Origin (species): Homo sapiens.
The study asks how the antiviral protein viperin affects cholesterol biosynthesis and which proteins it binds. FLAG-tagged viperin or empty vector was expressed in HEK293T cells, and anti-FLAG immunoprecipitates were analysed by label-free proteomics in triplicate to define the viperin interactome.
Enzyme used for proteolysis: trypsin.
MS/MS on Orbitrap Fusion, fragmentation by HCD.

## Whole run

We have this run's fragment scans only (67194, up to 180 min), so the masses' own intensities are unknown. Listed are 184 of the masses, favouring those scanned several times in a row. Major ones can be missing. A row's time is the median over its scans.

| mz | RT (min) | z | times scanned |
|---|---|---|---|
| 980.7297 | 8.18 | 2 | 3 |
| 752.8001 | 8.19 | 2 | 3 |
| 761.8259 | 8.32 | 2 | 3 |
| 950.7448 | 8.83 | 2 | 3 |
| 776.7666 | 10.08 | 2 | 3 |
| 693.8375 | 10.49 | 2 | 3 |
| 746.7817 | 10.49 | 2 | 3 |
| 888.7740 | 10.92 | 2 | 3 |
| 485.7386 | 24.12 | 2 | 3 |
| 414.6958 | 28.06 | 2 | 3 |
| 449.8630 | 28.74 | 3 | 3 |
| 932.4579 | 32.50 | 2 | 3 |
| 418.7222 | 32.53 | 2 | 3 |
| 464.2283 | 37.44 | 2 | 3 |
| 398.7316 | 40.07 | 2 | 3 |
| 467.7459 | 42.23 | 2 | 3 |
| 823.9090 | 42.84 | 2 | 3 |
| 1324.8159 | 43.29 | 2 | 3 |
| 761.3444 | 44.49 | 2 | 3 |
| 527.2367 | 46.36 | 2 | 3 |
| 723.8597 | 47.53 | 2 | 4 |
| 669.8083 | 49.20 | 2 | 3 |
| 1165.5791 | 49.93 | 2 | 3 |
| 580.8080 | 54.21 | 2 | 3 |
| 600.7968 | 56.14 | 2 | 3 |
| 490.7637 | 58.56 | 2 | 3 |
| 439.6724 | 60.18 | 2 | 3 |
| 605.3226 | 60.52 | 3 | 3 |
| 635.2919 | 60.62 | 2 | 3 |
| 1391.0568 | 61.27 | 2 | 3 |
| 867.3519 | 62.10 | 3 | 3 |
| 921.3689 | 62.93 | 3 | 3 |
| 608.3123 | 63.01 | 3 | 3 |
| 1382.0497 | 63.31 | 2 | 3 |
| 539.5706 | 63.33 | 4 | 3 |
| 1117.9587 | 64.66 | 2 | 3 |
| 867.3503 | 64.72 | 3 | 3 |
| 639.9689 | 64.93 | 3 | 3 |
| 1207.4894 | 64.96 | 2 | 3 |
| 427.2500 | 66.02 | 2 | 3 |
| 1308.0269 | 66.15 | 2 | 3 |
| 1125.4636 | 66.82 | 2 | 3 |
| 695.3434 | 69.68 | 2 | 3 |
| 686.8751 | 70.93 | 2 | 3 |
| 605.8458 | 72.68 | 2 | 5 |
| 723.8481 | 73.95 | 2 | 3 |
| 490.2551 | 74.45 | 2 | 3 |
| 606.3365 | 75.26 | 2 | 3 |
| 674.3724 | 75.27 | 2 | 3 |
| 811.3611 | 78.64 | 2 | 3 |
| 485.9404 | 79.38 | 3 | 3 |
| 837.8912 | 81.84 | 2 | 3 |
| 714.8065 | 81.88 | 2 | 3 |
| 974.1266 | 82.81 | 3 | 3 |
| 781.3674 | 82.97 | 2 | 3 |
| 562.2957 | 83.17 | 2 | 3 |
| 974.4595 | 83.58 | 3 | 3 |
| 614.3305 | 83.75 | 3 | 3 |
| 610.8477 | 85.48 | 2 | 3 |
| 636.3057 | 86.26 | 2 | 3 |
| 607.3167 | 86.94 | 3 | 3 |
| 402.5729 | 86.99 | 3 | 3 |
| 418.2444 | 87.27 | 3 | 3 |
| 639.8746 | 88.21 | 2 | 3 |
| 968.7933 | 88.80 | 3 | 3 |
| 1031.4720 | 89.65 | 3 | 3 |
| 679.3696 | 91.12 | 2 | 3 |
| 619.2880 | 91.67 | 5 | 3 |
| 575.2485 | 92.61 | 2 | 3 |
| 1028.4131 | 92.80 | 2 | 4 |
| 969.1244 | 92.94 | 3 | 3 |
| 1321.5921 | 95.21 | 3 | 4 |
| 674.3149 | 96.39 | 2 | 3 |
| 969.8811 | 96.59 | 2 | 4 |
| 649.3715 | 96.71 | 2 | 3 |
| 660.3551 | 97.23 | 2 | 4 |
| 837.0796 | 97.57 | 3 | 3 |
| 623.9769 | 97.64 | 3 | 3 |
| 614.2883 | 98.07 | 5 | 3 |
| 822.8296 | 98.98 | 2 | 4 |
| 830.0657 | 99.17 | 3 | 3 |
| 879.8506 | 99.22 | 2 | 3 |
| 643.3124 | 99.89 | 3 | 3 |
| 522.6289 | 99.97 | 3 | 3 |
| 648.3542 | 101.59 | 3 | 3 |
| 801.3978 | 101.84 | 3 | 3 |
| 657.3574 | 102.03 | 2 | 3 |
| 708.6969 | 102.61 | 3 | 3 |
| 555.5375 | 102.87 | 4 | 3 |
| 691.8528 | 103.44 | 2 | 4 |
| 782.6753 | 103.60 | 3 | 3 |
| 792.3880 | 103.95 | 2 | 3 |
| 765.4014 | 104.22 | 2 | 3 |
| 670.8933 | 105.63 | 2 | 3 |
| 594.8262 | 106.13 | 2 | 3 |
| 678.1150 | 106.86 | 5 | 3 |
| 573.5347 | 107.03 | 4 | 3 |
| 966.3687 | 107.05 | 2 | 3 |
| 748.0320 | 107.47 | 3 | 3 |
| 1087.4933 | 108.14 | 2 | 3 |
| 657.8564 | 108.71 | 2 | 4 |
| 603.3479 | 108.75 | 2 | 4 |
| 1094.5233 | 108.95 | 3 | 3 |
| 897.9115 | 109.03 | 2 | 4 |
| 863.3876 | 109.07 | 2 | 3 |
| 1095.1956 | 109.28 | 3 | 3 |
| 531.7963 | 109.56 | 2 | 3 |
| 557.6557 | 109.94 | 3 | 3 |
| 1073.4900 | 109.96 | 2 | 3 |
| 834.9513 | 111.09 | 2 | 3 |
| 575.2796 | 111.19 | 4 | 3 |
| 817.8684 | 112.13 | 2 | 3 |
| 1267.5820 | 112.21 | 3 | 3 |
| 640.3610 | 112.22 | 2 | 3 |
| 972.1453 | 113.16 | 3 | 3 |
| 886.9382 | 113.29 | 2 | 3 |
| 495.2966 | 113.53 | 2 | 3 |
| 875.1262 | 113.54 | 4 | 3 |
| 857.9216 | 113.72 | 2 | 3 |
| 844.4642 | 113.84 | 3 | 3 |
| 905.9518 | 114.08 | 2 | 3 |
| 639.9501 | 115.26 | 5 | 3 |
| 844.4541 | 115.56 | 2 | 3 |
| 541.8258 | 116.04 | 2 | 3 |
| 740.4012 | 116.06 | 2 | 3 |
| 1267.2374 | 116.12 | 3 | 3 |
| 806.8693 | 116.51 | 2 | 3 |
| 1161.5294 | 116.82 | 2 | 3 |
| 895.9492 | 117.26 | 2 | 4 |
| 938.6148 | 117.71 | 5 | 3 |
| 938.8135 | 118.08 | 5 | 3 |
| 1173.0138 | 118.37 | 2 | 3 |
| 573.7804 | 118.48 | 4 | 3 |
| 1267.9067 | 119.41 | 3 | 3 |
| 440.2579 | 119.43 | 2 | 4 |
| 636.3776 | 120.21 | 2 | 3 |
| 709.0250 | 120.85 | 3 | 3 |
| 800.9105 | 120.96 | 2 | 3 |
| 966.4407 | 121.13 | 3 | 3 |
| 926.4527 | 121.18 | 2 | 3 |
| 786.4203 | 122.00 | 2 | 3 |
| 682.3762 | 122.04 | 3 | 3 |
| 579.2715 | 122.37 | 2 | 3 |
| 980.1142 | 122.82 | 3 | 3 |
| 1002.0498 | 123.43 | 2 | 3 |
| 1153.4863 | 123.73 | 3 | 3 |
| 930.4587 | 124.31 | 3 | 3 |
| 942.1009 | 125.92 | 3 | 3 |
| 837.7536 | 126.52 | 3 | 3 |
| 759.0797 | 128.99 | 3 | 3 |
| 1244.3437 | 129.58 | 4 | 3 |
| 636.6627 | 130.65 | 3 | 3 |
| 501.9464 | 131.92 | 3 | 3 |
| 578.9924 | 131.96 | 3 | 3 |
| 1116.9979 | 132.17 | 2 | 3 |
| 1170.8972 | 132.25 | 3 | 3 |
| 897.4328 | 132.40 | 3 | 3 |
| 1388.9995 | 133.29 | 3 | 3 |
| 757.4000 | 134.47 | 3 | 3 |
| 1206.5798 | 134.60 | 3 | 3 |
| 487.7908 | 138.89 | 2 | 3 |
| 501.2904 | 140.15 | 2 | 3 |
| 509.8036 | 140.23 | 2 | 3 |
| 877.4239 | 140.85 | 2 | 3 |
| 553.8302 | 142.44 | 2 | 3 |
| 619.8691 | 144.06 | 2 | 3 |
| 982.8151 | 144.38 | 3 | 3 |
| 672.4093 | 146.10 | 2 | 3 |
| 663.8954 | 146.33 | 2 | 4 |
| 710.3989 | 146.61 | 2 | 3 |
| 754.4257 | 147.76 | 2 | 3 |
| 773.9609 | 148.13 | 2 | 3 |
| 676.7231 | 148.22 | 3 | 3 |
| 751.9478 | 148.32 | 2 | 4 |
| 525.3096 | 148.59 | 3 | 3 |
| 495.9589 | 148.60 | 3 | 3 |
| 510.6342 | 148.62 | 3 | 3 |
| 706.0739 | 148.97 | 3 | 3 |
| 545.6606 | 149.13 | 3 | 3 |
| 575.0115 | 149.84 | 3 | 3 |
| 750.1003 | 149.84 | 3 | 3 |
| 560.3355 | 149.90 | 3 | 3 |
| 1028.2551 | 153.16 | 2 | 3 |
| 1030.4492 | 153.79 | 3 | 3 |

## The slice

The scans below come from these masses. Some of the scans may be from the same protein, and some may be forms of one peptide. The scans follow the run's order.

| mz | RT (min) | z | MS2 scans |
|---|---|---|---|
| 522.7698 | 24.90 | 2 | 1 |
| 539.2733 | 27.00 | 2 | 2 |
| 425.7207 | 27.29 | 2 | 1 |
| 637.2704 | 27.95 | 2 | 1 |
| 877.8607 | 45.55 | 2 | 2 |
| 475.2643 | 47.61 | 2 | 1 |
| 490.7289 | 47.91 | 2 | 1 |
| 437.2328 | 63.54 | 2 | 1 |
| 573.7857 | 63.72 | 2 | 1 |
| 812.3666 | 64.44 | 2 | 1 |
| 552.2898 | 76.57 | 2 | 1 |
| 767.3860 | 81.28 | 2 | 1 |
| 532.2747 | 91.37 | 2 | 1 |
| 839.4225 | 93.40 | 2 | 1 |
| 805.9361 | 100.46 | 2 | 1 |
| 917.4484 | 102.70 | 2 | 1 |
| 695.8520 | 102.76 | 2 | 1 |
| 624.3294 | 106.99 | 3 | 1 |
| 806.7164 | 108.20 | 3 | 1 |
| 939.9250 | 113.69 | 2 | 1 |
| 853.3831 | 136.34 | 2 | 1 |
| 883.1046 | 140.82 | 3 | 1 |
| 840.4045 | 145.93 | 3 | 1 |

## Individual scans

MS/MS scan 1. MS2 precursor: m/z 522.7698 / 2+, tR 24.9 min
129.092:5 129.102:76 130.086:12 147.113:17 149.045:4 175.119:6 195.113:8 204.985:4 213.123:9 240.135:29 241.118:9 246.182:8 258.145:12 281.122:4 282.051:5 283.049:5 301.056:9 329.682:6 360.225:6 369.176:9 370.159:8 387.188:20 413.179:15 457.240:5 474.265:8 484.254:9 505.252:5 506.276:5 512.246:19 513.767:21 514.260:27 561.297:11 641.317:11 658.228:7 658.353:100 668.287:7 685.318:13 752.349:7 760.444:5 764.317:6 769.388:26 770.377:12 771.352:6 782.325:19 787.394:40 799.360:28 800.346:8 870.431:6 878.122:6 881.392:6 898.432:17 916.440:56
Shortlist:
  KEEPSNNVK	firm
Matched peaks:
- 147.113: y1
- 246.182: y2
- 360.225: y3
- 474.265: y4
- 561.297: y5
- 658.353: y6
- 329.682: y6(2+)
- 787.394: y7
- 916.440: y8
- 258.145: b2
- 387.188: b3
- 685.318: b6
- 799.360: b7
- 898.432: b8
- 129.102: y1-H2O
- 130.086: y1-NH3
- 457.240: y4-NH3
- 641.317: y6-NH3
- 769.388: y7-H2O
- 770.377: y7-NH3
- 240.135: b2-H2O
- 241.118: b2-NH3
- 369.176: b3-H2O
- 370.159: b3-NH3
- 668.287: b6-NH3
- 782.325: b7-NH3
- 881.392: b8-NH3
- 870.431: a8
- 513.767: precursor-H2O(2+)
- 514.260: precursor-NH3(2+)
- 413.179: internal PSNN
- 512.246: internal PSNNV

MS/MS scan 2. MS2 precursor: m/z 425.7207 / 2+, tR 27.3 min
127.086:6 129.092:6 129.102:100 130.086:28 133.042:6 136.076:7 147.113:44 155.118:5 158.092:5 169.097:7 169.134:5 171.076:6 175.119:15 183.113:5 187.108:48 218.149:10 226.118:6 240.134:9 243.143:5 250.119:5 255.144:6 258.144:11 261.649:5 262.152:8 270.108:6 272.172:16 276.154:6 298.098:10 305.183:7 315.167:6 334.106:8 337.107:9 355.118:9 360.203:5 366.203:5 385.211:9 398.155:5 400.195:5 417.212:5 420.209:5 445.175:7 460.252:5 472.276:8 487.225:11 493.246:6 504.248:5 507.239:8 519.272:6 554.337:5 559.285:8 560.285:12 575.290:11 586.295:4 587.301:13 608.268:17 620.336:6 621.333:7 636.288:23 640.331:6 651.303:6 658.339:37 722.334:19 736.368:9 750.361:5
Shortlist:
  KADM(ox)LEK	firm
Matched peaks:
- 147.113: y1
- 276.154: y2
- 651.303: y5
- 722.334: y6
- 315.167: b3
- 575.290: b5
- 129.102: y1-H2O
- 130.086: y1-NH3
- 258.144: y2-H2O
- 472.276: y4-CH4SO
- 587.301: y5-CH4SO
- 658.339: y6-CH4SO
- 183.113: b2-NH3
- 445.175: b4-NH3
- 640.331: b6-CH4SO
- 417.212: precursor-NH3(2+)
- 334.106: internal ADM(ox)
Probably mixed in: DVESDSAK [z=2] - y2 218.149, y3 305.183, y4 420.209, y5 507.239, y6 636.288

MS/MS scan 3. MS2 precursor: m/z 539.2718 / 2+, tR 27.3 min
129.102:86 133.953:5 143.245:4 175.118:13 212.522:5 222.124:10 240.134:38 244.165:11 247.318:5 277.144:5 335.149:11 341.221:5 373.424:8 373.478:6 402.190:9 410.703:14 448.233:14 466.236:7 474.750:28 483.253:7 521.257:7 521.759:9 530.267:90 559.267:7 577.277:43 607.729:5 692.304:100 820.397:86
Shortlist:
  EKKDELC(cam)R	firm
Matched peaks:
- 175.118: y1
- 335.149: y2
- 448.233: y3
- 577.277: y4
- 692.304: y5
- 820.397: y6
- 410.703: y6(2+)
- 474.750: y7(2+)
- 559.267: y4-H2O
- 402.190: y6-NH3(2+)
- 466.236: y7-NH3(2+)
- 240.134: b2-H2O
- 483.253: b4-H2O
- 530.267: precursor-H2O(2+)

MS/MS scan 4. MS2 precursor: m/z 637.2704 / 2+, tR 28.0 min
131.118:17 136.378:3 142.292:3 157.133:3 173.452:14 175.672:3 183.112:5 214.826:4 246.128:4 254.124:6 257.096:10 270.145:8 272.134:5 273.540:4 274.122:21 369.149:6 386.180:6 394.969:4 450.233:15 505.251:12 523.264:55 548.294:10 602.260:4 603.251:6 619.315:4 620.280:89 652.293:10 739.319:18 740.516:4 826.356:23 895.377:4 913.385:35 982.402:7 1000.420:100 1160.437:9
Shortlist:
  LC(cam)SSSSSDTSSR	firm
Matched peaks:
- 450.233: y4
- 652.293: y6
- 739.319: y7
- 826.356: y8
- 913.385: y9
- 1000.420: y10
- 1160.437: y11
- 274.122: b2
- 895.377: y9-H2O
- 982.402: y10-H2O
- 246.128: a2

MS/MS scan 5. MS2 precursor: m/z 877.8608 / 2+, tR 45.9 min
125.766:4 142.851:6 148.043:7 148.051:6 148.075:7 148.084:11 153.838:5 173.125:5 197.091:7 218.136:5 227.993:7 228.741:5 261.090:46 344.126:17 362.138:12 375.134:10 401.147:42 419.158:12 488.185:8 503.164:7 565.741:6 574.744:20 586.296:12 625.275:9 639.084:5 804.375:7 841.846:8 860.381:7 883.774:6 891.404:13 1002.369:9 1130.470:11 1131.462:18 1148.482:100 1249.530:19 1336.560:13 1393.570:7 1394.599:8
Shortlist:
  (ac)-AM(ox)TGSTPC(cam)SSMSNHTK	firm
Matched peaks:
- 586.296: y5
- 804.375: y7
- 891.404: y8
- 1148.482: y10
- 574.744: y10(2+)
- 1249.530: y11
- 625.275: y11(2+)
- 1336.560: y12
- 1393.570: y13
- 261.090: b2
- 362.138: b3
- 419.158: b4
- 1130.470: y10-H2O
- 1131.462: y10-NH3
- 565.741: y10-H2O(2+)
- 197.091: b2-CH4SO
- 344.126: b3-H2O
- 401.147: b4-H2O
- 488.185: b5-H2O

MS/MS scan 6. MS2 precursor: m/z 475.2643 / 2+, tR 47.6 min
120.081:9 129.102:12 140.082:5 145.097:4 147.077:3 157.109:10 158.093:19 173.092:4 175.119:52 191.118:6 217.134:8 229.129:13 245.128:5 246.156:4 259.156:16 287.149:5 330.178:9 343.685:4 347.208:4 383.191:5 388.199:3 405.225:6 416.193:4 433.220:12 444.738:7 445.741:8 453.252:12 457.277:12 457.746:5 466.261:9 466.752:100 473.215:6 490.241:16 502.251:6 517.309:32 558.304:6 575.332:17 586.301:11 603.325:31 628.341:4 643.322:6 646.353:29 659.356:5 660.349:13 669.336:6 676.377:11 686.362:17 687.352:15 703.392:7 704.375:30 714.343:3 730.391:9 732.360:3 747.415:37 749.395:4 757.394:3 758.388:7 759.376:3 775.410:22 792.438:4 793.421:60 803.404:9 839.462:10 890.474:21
Shortlist:
  RFEGLTAR	firm
Matched peaks:
- 175.119: y1
- 246.156: y2
- 347.208: y3
- 517.309: y5
- 259.156: y5(2+)
- 646.353: y6
- 793.421: y7
- 433.220: b3
- 490.241: b4
- 603.325: b5
- 704.375: b6
- 775.410: b7
- 157.109: y1-H2O
- 158.093: y1-NH3
- 229.129: y2-NH3
- 330.178: y3-NH3
- 628.341: y6-H2O
- 287.149: b2-NH3
- 416.193: b3-NH3
- 473.215: b4-NH3
- 586.301: b5-NH3
- 686.362: b6-H2O
- 687.352: b6-NH3
- 343.685: b6-H2O(2+)
- 757.394: b7-H2O
- 758.388: b7-NH3
- 405.225: a3
- 575.332: a5
- 676.377: a6
- 747.415: a7
- 466.261: precursor-H2O(2+)
- 466.752: precursor-NH3(2+)
- 145.097: internal TA-CO
- 173.092: internal TA
- 120.081: imm. F

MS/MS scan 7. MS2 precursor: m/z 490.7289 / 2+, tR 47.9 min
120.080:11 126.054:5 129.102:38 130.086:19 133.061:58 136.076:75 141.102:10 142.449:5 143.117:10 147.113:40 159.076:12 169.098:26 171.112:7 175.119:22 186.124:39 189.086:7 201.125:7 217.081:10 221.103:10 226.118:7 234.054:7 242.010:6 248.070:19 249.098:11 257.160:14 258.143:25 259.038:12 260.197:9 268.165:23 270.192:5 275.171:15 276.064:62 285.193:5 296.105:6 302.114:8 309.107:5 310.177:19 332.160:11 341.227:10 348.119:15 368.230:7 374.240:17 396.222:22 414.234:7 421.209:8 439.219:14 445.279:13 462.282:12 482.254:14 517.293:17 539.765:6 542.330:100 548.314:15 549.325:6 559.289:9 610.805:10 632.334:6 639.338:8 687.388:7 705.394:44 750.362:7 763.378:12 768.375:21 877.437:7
Shortlist:
  DC(cam)YPAVQK	firm
Matched peaks:
- 147.113: y1
- 275.171: y2
- 374.240: y3
- 445.279: y4
- 542.330: y5
- 705.394: y6
- 276.064: b2
- 129.102: y1-H2O
- 130.086: y1-NH3
- 257.160: y2-H2O
- 258.143: y2-NH3
- 248.070: a2
- 268.165: internal PAV
- 332.160: internal YPA
- 396.222: internal PAVQ
- 136.076: imm. Y

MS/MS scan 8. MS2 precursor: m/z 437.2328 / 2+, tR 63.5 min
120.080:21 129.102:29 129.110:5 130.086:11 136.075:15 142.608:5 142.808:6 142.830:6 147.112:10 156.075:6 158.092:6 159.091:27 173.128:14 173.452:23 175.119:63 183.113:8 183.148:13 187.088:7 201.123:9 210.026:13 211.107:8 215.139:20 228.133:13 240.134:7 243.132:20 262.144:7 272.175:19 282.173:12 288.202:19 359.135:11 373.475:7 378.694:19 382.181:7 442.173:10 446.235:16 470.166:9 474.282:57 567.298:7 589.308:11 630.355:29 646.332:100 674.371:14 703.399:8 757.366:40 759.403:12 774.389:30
Shortlist:
  VQGDWIR	firm
Matched peaks:
- 175.119: y1
- 288.202: y2
- 474.282: y3
- 589.308: y4
- 646.332: y5
- 774.389: y6
- 228.133: b2
- 158.092: y1-NH3
- 757.366: y6-NH3
- 378.694: y6-H2O(2+)
- 211.107: b2-NH3
- 359.135: internal GDW
- 159.091: imm. W

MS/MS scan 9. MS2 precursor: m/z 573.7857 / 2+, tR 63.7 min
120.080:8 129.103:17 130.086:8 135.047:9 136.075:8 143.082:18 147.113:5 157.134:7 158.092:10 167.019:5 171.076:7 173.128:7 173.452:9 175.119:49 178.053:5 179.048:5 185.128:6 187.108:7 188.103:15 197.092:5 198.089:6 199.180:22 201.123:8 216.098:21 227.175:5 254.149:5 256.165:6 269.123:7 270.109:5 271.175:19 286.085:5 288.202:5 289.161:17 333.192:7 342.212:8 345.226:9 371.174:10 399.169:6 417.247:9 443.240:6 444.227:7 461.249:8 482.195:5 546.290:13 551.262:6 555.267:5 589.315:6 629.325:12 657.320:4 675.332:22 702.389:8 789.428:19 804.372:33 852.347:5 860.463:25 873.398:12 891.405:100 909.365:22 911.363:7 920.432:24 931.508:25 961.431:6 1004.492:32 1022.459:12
Shortlist:
  AALSEEELER	firm
Matched peaks:
- 175.119: y1
- 417.247: y3
- 546.290: y4
- 675.332: y5
- 804.372: y6
- 891.405: y7
- 1004.492: y8
- 143.082: b2
- 256.165: b3
- 158.092: y1-NH3
- 657.320: y5-H2O
- 873.398: y7-H2O

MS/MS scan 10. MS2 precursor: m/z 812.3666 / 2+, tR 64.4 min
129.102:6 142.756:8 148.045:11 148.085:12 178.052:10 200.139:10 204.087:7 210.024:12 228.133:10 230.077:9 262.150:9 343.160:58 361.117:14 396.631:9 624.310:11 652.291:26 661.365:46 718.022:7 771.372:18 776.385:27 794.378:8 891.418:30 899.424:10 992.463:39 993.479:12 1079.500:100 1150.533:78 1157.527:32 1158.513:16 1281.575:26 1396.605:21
Shortlist:
  LNDMASTDDGTLQSR	firm
Matched peaks:
- 262.150: y2
- 661.365: y6
- 776.385: y7
- 891.418: y8
- 992.463: y9
- 1079.500: y10
- 1150.533: y11
- 1281.575: y12
- 1396.605: y13
- 228.133: b2
- 343.160: b3
- 200.139: a2
- 230.077: internal ND
- 361.117: internal NDM

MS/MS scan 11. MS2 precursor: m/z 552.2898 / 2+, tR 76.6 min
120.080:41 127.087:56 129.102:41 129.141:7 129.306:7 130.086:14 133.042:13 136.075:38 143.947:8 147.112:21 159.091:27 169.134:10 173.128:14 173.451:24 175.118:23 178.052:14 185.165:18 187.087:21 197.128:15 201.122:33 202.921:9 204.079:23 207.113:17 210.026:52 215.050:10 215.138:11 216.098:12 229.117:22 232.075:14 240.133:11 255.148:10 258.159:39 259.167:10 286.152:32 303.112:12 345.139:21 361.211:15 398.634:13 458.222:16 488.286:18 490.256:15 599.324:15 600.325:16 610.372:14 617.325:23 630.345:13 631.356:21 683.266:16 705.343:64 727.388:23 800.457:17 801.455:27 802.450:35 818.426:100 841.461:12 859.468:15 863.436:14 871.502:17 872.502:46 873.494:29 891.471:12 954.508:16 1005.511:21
Shortlist:
  VWLSQEVDK	firm
Matched peaks:
- 147.112: y1
- 361.211: y3
- 490.256: y4
- 705.343: y6
- 818.426: y7
- 286.152: b2
- 129.102: y1-H2O
- 130.086: y1-NH3
- 258.159: a2
- 345.139: internal SQE
- 458.222: internal LSQE
- 159.091: imm. W

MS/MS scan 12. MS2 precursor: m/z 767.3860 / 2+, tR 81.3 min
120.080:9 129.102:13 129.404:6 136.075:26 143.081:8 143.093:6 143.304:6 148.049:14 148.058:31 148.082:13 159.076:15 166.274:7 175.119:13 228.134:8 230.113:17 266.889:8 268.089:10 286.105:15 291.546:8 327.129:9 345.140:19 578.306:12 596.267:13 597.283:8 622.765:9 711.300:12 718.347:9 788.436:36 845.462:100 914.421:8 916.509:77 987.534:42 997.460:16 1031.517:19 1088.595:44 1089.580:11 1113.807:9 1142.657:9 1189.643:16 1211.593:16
Shortlist:
  TGADTTAAGPLFQQR	firm
Matched peaks:
- 175.119: y1
- 578.306: y4
- 788.436: y6
- 845.462: y7
- 916.509: y8
- 987.534: y9
- 1088.595: y10
- 1189.643: y11
- 159.076: b2
- 230.113: b3
- 345.140: b4
- 327.129: b4-H2O
- 143.081: internal AA
- 120.080: imm. F

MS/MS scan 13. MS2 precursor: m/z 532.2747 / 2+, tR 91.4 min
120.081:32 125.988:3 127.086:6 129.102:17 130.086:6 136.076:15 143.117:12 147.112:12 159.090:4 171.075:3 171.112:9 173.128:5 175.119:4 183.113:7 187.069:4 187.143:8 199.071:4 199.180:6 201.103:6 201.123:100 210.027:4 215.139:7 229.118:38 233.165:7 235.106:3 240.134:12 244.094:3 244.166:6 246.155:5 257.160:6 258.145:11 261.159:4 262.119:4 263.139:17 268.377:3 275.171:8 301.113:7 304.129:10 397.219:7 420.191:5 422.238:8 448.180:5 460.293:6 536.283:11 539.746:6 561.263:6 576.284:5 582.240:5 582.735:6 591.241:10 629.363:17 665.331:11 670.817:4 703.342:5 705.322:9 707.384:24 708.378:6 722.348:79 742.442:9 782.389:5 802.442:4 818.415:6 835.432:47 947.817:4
Shortlist:
  DLLGENFQK	firm
Matched peaks:
- 147.112: y1
- 275.171: y2
- 422.238: y3
- 536.283: y4
- 665.331: y5
- 722.348: y6
- 835.432: y7
- 229.118: b2
- 129.102: y1-H2O
- 130.086: y1-NH3
- 257.160: y2-H2O
- 258.145: y2-NH3
- 705.322: y6-NH3
- 201.123: a2
- 143.117: internal LG-CO
- 171.112: internal LG
- 244.094: internal EN
- 262.119: internal NF
- 301.113: internal GEN
- 448.180: internal GENF
- 120.081: imm. F

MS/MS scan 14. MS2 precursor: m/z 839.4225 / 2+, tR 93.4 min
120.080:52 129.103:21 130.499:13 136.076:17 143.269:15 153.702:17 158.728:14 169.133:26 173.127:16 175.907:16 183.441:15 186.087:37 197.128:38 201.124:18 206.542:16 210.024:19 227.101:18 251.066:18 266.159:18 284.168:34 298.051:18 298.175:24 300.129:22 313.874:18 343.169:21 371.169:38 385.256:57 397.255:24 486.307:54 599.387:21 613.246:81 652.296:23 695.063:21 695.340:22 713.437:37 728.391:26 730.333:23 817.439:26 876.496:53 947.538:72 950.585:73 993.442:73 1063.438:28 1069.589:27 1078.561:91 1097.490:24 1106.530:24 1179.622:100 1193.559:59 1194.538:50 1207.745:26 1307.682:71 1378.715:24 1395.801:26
Shortlist:
  GQNAQTMAYNITPLR	firm
Matched peaks:
- 385.256: y3
- 486.307: y4
- 599.387: y5
- 713.437: y6
- 876.496: y7
- 947.538: y8
- 1078.561: y9
- 1179.622: y10
- 1307.682: y11
- 1378.715: y12
- 186.087: b2
- 300.129: b3
- 371.169: b4
- 136.076: imm. Y

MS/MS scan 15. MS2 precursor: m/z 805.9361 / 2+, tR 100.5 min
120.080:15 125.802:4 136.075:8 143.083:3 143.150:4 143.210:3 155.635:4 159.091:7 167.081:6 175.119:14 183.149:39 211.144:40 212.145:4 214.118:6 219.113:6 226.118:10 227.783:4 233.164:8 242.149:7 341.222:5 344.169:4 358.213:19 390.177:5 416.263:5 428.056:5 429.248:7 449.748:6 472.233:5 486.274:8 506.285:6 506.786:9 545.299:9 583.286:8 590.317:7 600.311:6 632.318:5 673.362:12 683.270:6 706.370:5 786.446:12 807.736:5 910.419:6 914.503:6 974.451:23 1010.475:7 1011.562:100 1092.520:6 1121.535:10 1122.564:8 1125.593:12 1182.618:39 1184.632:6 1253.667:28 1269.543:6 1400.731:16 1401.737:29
Shortlist:
  PLFAGNPQLQEQLR	firm
Matched peaks:
- 175.119: y1
- 416.263: y3
- 545.299: y4
- 673.362: y5
- 786.446: y6
- 914.503: y7
- 1011.562: y8
- 506.285: y8(2+)
- 1125.593: y9
- 1182.618: y10
- 1253.667: y11
- 1400.731: y12
- 211.144: b2
- 358.213: b3
- 429.248: b4
- 486.274: b5
- 600.311: b6
- 583.286: b6-NH3
- 183.149: a2
- 219.113: internal FA
- 226.118: internal PQ
- 242.149: internal QL
- 390.177: internal FAGN
- 120.080: imm. F
- 212.145: b2 isotope

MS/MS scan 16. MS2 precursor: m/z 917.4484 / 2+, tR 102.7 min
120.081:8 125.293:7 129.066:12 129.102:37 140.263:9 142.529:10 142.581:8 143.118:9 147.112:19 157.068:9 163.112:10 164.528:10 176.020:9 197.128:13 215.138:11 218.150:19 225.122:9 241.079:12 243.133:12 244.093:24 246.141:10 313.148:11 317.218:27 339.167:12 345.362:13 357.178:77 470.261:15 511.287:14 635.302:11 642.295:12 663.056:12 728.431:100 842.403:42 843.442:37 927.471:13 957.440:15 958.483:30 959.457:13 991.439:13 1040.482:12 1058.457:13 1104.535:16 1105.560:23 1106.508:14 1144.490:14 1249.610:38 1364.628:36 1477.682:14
Shortlist:
  LDQLDGSFDDPNTVVAK	firm
Matched peaks:
- 147.112: y1
- 218.150: y2
- 317.218: y3
- 728.431: y7
- 958.483: y9
- 1105.560: y10
- 1249.610: y12
- 1364.628: y13
- 357.178: b3
- 470.261: b4
- 991.439: b9
- 129.102: y1-H2O
- 339.167: b3-H2O
- 244.093: internal DQ
- 313.148: internal PNT
- 511.287: internal PNTVV
- 120.081: imm. F

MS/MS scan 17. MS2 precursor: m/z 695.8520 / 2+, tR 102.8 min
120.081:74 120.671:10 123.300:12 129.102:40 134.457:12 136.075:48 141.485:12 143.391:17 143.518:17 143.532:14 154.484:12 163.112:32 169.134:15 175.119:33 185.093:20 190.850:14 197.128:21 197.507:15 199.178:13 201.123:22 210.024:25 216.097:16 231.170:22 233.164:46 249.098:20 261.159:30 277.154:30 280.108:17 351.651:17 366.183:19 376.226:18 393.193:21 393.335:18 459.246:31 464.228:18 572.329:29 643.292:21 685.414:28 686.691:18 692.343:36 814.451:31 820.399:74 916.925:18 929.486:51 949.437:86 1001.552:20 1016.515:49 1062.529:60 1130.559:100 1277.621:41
Shortlist:
  ISQLEQDLASMR	firm
Matched peaks:
- 175.119: y1
- 393.193: y3
- 464.228: y4
- 692.343: y6
- 820.399: y7
- 949.437: y8
- 1062.529: y9
- 1277.621: y11
- 201.123: b2

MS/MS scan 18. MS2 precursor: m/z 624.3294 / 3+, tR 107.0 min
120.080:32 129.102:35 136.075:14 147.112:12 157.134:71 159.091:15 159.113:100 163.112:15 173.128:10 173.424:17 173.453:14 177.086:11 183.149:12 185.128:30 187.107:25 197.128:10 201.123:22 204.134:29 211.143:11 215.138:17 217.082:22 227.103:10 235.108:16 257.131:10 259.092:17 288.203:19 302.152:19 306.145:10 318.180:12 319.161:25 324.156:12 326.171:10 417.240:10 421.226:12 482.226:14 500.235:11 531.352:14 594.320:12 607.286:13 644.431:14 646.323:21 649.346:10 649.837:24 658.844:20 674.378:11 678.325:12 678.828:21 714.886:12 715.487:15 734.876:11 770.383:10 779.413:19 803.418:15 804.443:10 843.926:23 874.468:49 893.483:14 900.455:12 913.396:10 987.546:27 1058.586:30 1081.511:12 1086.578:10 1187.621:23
Shortlist:
  ALEELQEALAEKEELR	firm
Matched peaks:
- 288.203: y2
- 417.240: y3
- 674.378: y5
- 803.418: y6
- 874.468: y7
- 987.546: y8
- 1058.586: y9
- 1187.621: y10
- 594.320: y10(2+)
- 714.886: y12(2+)
- 779.413: y13(2+)
- 843.926: y14(2+)
- 185.128: b2
- 649.346: y11-H2O(2+)
- 649.837: y11-NH3(2+)
- 157.134: a2
- 500.235: internal EELQ

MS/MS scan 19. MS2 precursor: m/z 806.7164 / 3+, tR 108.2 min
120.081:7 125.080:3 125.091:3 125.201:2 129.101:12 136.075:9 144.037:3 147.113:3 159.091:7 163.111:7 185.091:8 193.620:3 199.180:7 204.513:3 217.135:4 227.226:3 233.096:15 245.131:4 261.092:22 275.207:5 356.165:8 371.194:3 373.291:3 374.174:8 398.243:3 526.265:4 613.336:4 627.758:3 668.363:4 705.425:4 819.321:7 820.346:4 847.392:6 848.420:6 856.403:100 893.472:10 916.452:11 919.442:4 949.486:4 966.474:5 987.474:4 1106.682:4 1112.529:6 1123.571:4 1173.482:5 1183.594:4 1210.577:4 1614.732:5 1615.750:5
Shortlist:
  EMLIGYPPFC(cam)SETPQETYKK	firm
Matched peaks:
- 147.113: y1
- 275.207: y2
- 668.363: y5
- 893.472: y7
- 1123.571: y9
- 1210.577: y10
- 1614.732: y13
- 856.403: y14(2+)
- 261.092: b2
- 374.174: b3
- 129.101: y1-H2O
- 847.392: y14-H2O(2+)
- 356.165: b3-H2O
- 526.265: b5-H2O
- 233.096: a2
- 217.135: internal ML-CO
- 245.131: internal ML
- 120.081: imm. F
- 136.075: imm. Y

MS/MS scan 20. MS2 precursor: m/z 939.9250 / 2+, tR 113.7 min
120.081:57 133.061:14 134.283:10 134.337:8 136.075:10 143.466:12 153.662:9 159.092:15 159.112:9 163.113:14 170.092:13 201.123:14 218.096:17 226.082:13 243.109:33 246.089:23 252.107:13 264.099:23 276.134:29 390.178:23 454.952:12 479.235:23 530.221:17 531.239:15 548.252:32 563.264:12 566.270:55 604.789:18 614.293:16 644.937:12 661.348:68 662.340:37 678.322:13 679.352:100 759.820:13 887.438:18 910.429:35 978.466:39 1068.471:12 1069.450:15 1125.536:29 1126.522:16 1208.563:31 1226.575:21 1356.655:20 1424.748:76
Shortlist:
  NLNHSLPSDFTFQNMN	firm
Matched peaks:
- 133.061: y1
- 264.099: y2
- 479.235: b4
- 566.270: b5
- 679.352: b6
- 978.466: b9
- 1125.536: b10
- 563.264: b10(2+)
- 1226.575: b11
- 246.089: y2-H2O
- 548.252: b5-H2O
- 661.348: b6-H2O
- 1208.563: b11-H2O
- 604.789: b11-H2O(2+)
- 678.322: b12-H2O(2+)
- 201.123: internal SL
- 243.109: internal QN
- 252.107: internal NH
- 276.134: internal FQ
- 390.178: internal FQN
- 120.081: imm. F

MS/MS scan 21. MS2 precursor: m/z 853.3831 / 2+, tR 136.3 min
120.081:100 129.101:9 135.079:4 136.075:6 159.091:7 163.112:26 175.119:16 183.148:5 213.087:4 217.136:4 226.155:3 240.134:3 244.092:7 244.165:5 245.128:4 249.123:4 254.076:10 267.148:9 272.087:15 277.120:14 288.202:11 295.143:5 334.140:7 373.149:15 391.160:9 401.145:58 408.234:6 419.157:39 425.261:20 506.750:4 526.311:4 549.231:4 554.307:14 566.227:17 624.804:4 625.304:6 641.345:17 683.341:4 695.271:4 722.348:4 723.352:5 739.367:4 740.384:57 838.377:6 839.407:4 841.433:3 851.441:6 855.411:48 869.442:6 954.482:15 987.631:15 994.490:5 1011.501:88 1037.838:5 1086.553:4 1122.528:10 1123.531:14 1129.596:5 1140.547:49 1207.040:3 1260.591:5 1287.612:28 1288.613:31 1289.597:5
Shortlist:
  SN(-nh3)SFFEGVDWEHIR	fair
Matched peaks:
- 175.119: y1
- 288.202: y2
- 425.261: y3
- 554.307: y4
- 740.384: y5
- 855.411: y6
- 954.482: y7
- 1011.501: y8
- 1140.547: y9
- 1287.612: y10
- 272.087: b3
- 419.157: b4
- 566.227: b5
- 695.271: b6
- 408.234: y3-NH3
- 723.352: y5-NH3
- 838.377: y6-NH3
- 994.490: y8-NH3
- 1122.528: y9-H2O
- 1123.531: y9-NH3
- 254.076: b3-H2O
- 401.145: b4-H2O
- 244.092: a3
- 391.160: a4
- 249.123: internal FE-CO
- 267.148: internal FF-CO
- 277.120: internal FE
- 295.143: internal FF
- 334.140: internal FEG
- 120.081: imm. F
- 159.091: imm. W
- 1288.613: y10 isotope

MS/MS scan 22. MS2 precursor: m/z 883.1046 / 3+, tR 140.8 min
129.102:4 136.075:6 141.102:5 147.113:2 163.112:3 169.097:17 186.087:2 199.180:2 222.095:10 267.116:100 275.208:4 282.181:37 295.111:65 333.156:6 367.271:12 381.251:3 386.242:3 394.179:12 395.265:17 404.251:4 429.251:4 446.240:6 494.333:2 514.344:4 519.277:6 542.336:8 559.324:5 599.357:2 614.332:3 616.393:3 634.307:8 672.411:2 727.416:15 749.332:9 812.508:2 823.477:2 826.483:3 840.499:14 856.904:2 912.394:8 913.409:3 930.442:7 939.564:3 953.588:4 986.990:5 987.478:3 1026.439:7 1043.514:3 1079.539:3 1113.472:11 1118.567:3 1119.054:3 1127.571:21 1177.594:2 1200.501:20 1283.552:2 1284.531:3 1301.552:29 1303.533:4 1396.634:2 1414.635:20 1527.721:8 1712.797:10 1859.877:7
Shortlist:
  MYVPALIFGQLLTSSNYDDDEKK	firm
Matched peaks:
- 147.113: y1
- 275.208: y2
- 404.251: y3
- 519.277: y4
- 634.307: y5
- 749.332: y6
- 912.394: y7
- 1026.439: y8
- 1113.472: y9
- 1200.501: y10
- 1301.552: y11
- 1414.635: y12
- 1527.721: y13
- 1712.797: y15
- 856.904: y15(2+)
- 1859.877: y16
- 930.442: y16(2+)
- 986.990: y17(2+)
- 1043.514: y18(2+)
- 1127.571: y20(2+)
- 295.111: b2
- 394.179: b3
- 129.102: y1-H2O
- 386.242: y3-H2O
- 1283.552: y11-H2O
- 1284.531: y11-NH3
- 1396.634: y12-H2O
- 1118.567: y20-H2O(2+)
- 1119.054: y20-NH3(2+)
- 267.116: a2
- 141.102: internal PA-CO
- 169.097: internal PA
- 186.087: internal GQ
- 282.181: internal PAL
- 333.156: internal FGQ
- 381.251: internal VPAL
- 395.265: internal PALI
- 446.240: internal IFGQ
- 542.336: internal PALIF
- 599.357: internal PALIFG
- 136.075: imm. Y

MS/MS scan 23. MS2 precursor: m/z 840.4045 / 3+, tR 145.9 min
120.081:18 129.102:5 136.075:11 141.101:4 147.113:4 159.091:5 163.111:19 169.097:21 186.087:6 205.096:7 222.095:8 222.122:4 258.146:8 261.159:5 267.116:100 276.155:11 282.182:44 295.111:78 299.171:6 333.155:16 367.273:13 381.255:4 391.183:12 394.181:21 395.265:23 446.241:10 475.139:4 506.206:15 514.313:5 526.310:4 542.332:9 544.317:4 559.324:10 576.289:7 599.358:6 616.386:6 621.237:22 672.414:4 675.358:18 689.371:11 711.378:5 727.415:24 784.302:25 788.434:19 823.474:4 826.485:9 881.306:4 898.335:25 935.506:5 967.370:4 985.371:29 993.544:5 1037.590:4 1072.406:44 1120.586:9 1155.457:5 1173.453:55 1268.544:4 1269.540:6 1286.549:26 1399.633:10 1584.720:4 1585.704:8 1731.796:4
Against scan 22, the neutral mass is about 128.10 Da lighter. The peaks in common include that scan's b2, b3 and y1. Shifted by that mass: scan 22's y3 to 276.155 (y2 here), y4 to 391.183 (y3 here), y5 to 506.206 (y4 here), y6 to 621.237 (y5 here), y7 to 784.302 (y6 here).
Shortlist:
  MYVPALIFGQLLTSSNYDDDEK	firm
Matched peaks:
- 147.113: y1
- 276.155: y2
- 391.183: y3
- 506.206: y4
- 621.237: y5
- 784.302: y6
- 898.335: y7
- 985.371: y8
- 1072.406: y9
- 1173.453: y10
- 1286.549: y11
- 1399.633: y12
- 1584.720: y14
- 1731.796: y15
- 295.111: b2
- 394.181: b3
- 675.358: b6
- 788.434: b7
- 935.506: b8
- 1120.586: b10
- 129.102: y1-H2O
- 258.146: y2-H2O
- 881.306: y7-NH3
- 967.370: y8-H2O
- 1155.457: y10-H2O
- 1268.544: y11-H2O
- 267.116: a2
- 141.101: internal PA-CO
- 169.097: internal PA
- 186.087: internal GQ
- 205.096: internal FG
- 261.159: internal IF
- 282.182: internal PAL
- 299.171: internal GQL
- 333.155: internal FGQ
- 395.265: internal PALI
- 446.241: internal IFGQ
- 542.332: internal PALIF
- 599.358: internal PALIFG
- 120.081: imm. F
- 136.075: imm. Y
- 1269.540: y11-H2O isotope

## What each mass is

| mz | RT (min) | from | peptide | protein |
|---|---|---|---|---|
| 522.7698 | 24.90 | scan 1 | KEEPSNNVK | KPNB1 |
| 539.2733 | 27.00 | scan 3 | EKKDELC(cam)R | TOP2A |
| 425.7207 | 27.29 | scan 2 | KADM(ox)LEK | STK38 |
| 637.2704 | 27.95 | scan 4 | LC(cam)SSSSSDTSSR | ZC3HC1 |
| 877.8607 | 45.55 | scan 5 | (ac)-AM(ox)TGSTPC(cam)SSMSNHTK | STK38 |
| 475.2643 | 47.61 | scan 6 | RFEGLTAR | STK38 |
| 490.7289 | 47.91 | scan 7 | DC(cam)YPAVQK | KPNB1 |
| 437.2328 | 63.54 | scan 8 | VQGDWIR | OCRL |
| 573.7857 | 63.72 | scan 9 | AALSEEELER | EIF4G3 |
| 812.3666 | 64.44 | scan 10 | LNDMASTDDGTLQSR | RANBP3 |
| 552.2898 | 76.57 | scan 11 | VWLSQEVDK | SPAG5 |
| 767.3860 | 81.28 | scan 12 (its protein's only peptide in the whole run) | TGADTTAAGPLFQQR | PQBP1 (rests on one peptide) |
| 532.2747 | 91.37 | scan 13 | DLLGENFQK | ZNF598 |
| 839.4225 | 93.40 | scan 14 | GQNAQTMAYNITPLR | CSDE1 |
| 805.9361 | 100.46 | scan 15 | PLFAGNPQLQEQLR | UBQLN4 |
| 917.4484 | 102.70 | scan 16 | LDQLDGSFDDPNTVVAK | HOOK1 |
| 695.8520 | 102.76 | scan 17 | ISQLEQDLASMR | SPAG5 |
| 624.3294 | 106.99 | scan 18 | ALEELQEALAEKEELR | HOOK1 |
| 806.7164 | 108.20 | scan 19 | EMLIGYPPFC(cam)SETPQETYKK | STK38 |
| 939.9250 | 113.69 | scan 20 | NLNHSLPSDFTFQNMN | STK38 |
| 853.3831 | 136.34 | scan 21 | SN(-nh3)SFFEGVDWEHIR (uncertain) | STK38, if the peptide is right |
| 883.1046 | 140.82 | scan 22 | MYVPALIFGQLLTSSNYDDDEKK | TOP2A |
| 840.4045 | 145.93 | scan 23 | MYVPALIFGQLLTSSNYDDDEK | TOP2A |

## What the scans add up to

- Scans 1 and 7: 2 peptides of Importin subunit beta-1 (KPNB1, Q14974). These scans cover residues 183-191 and 542-549 of its 876 residues.
- Scans 2, 5, 6, 19 and 20: 5 peptides of Serine/threonine-protein kinase 38 (STK38, Q15208). These scans cover residues 2-17, 122-128, 248-263, 314-333 and 447-454 of its 465 residues. Scan 21 may belong here too.
- Scans 3, 22 and 23: 3 peptides of DNA topoisomerase 2-alpha (TOP2A, P11388). These scans cover residues 135-157 and 1139-1146 of its 1531 residues.
- Scans 11 and 17: 2 peptides of Sperm-associated antigen 5 (SPAG5, Q96R06). These scans cover residues 596-607 and 1113-1121 of its 1193 residues.
- Scans 16 and 18: 2 peptides of Protein Hook homolog 1 (HOOK1, Q9UJC3). These scans cover residues 183-198 and 229-245 of its 728 residues.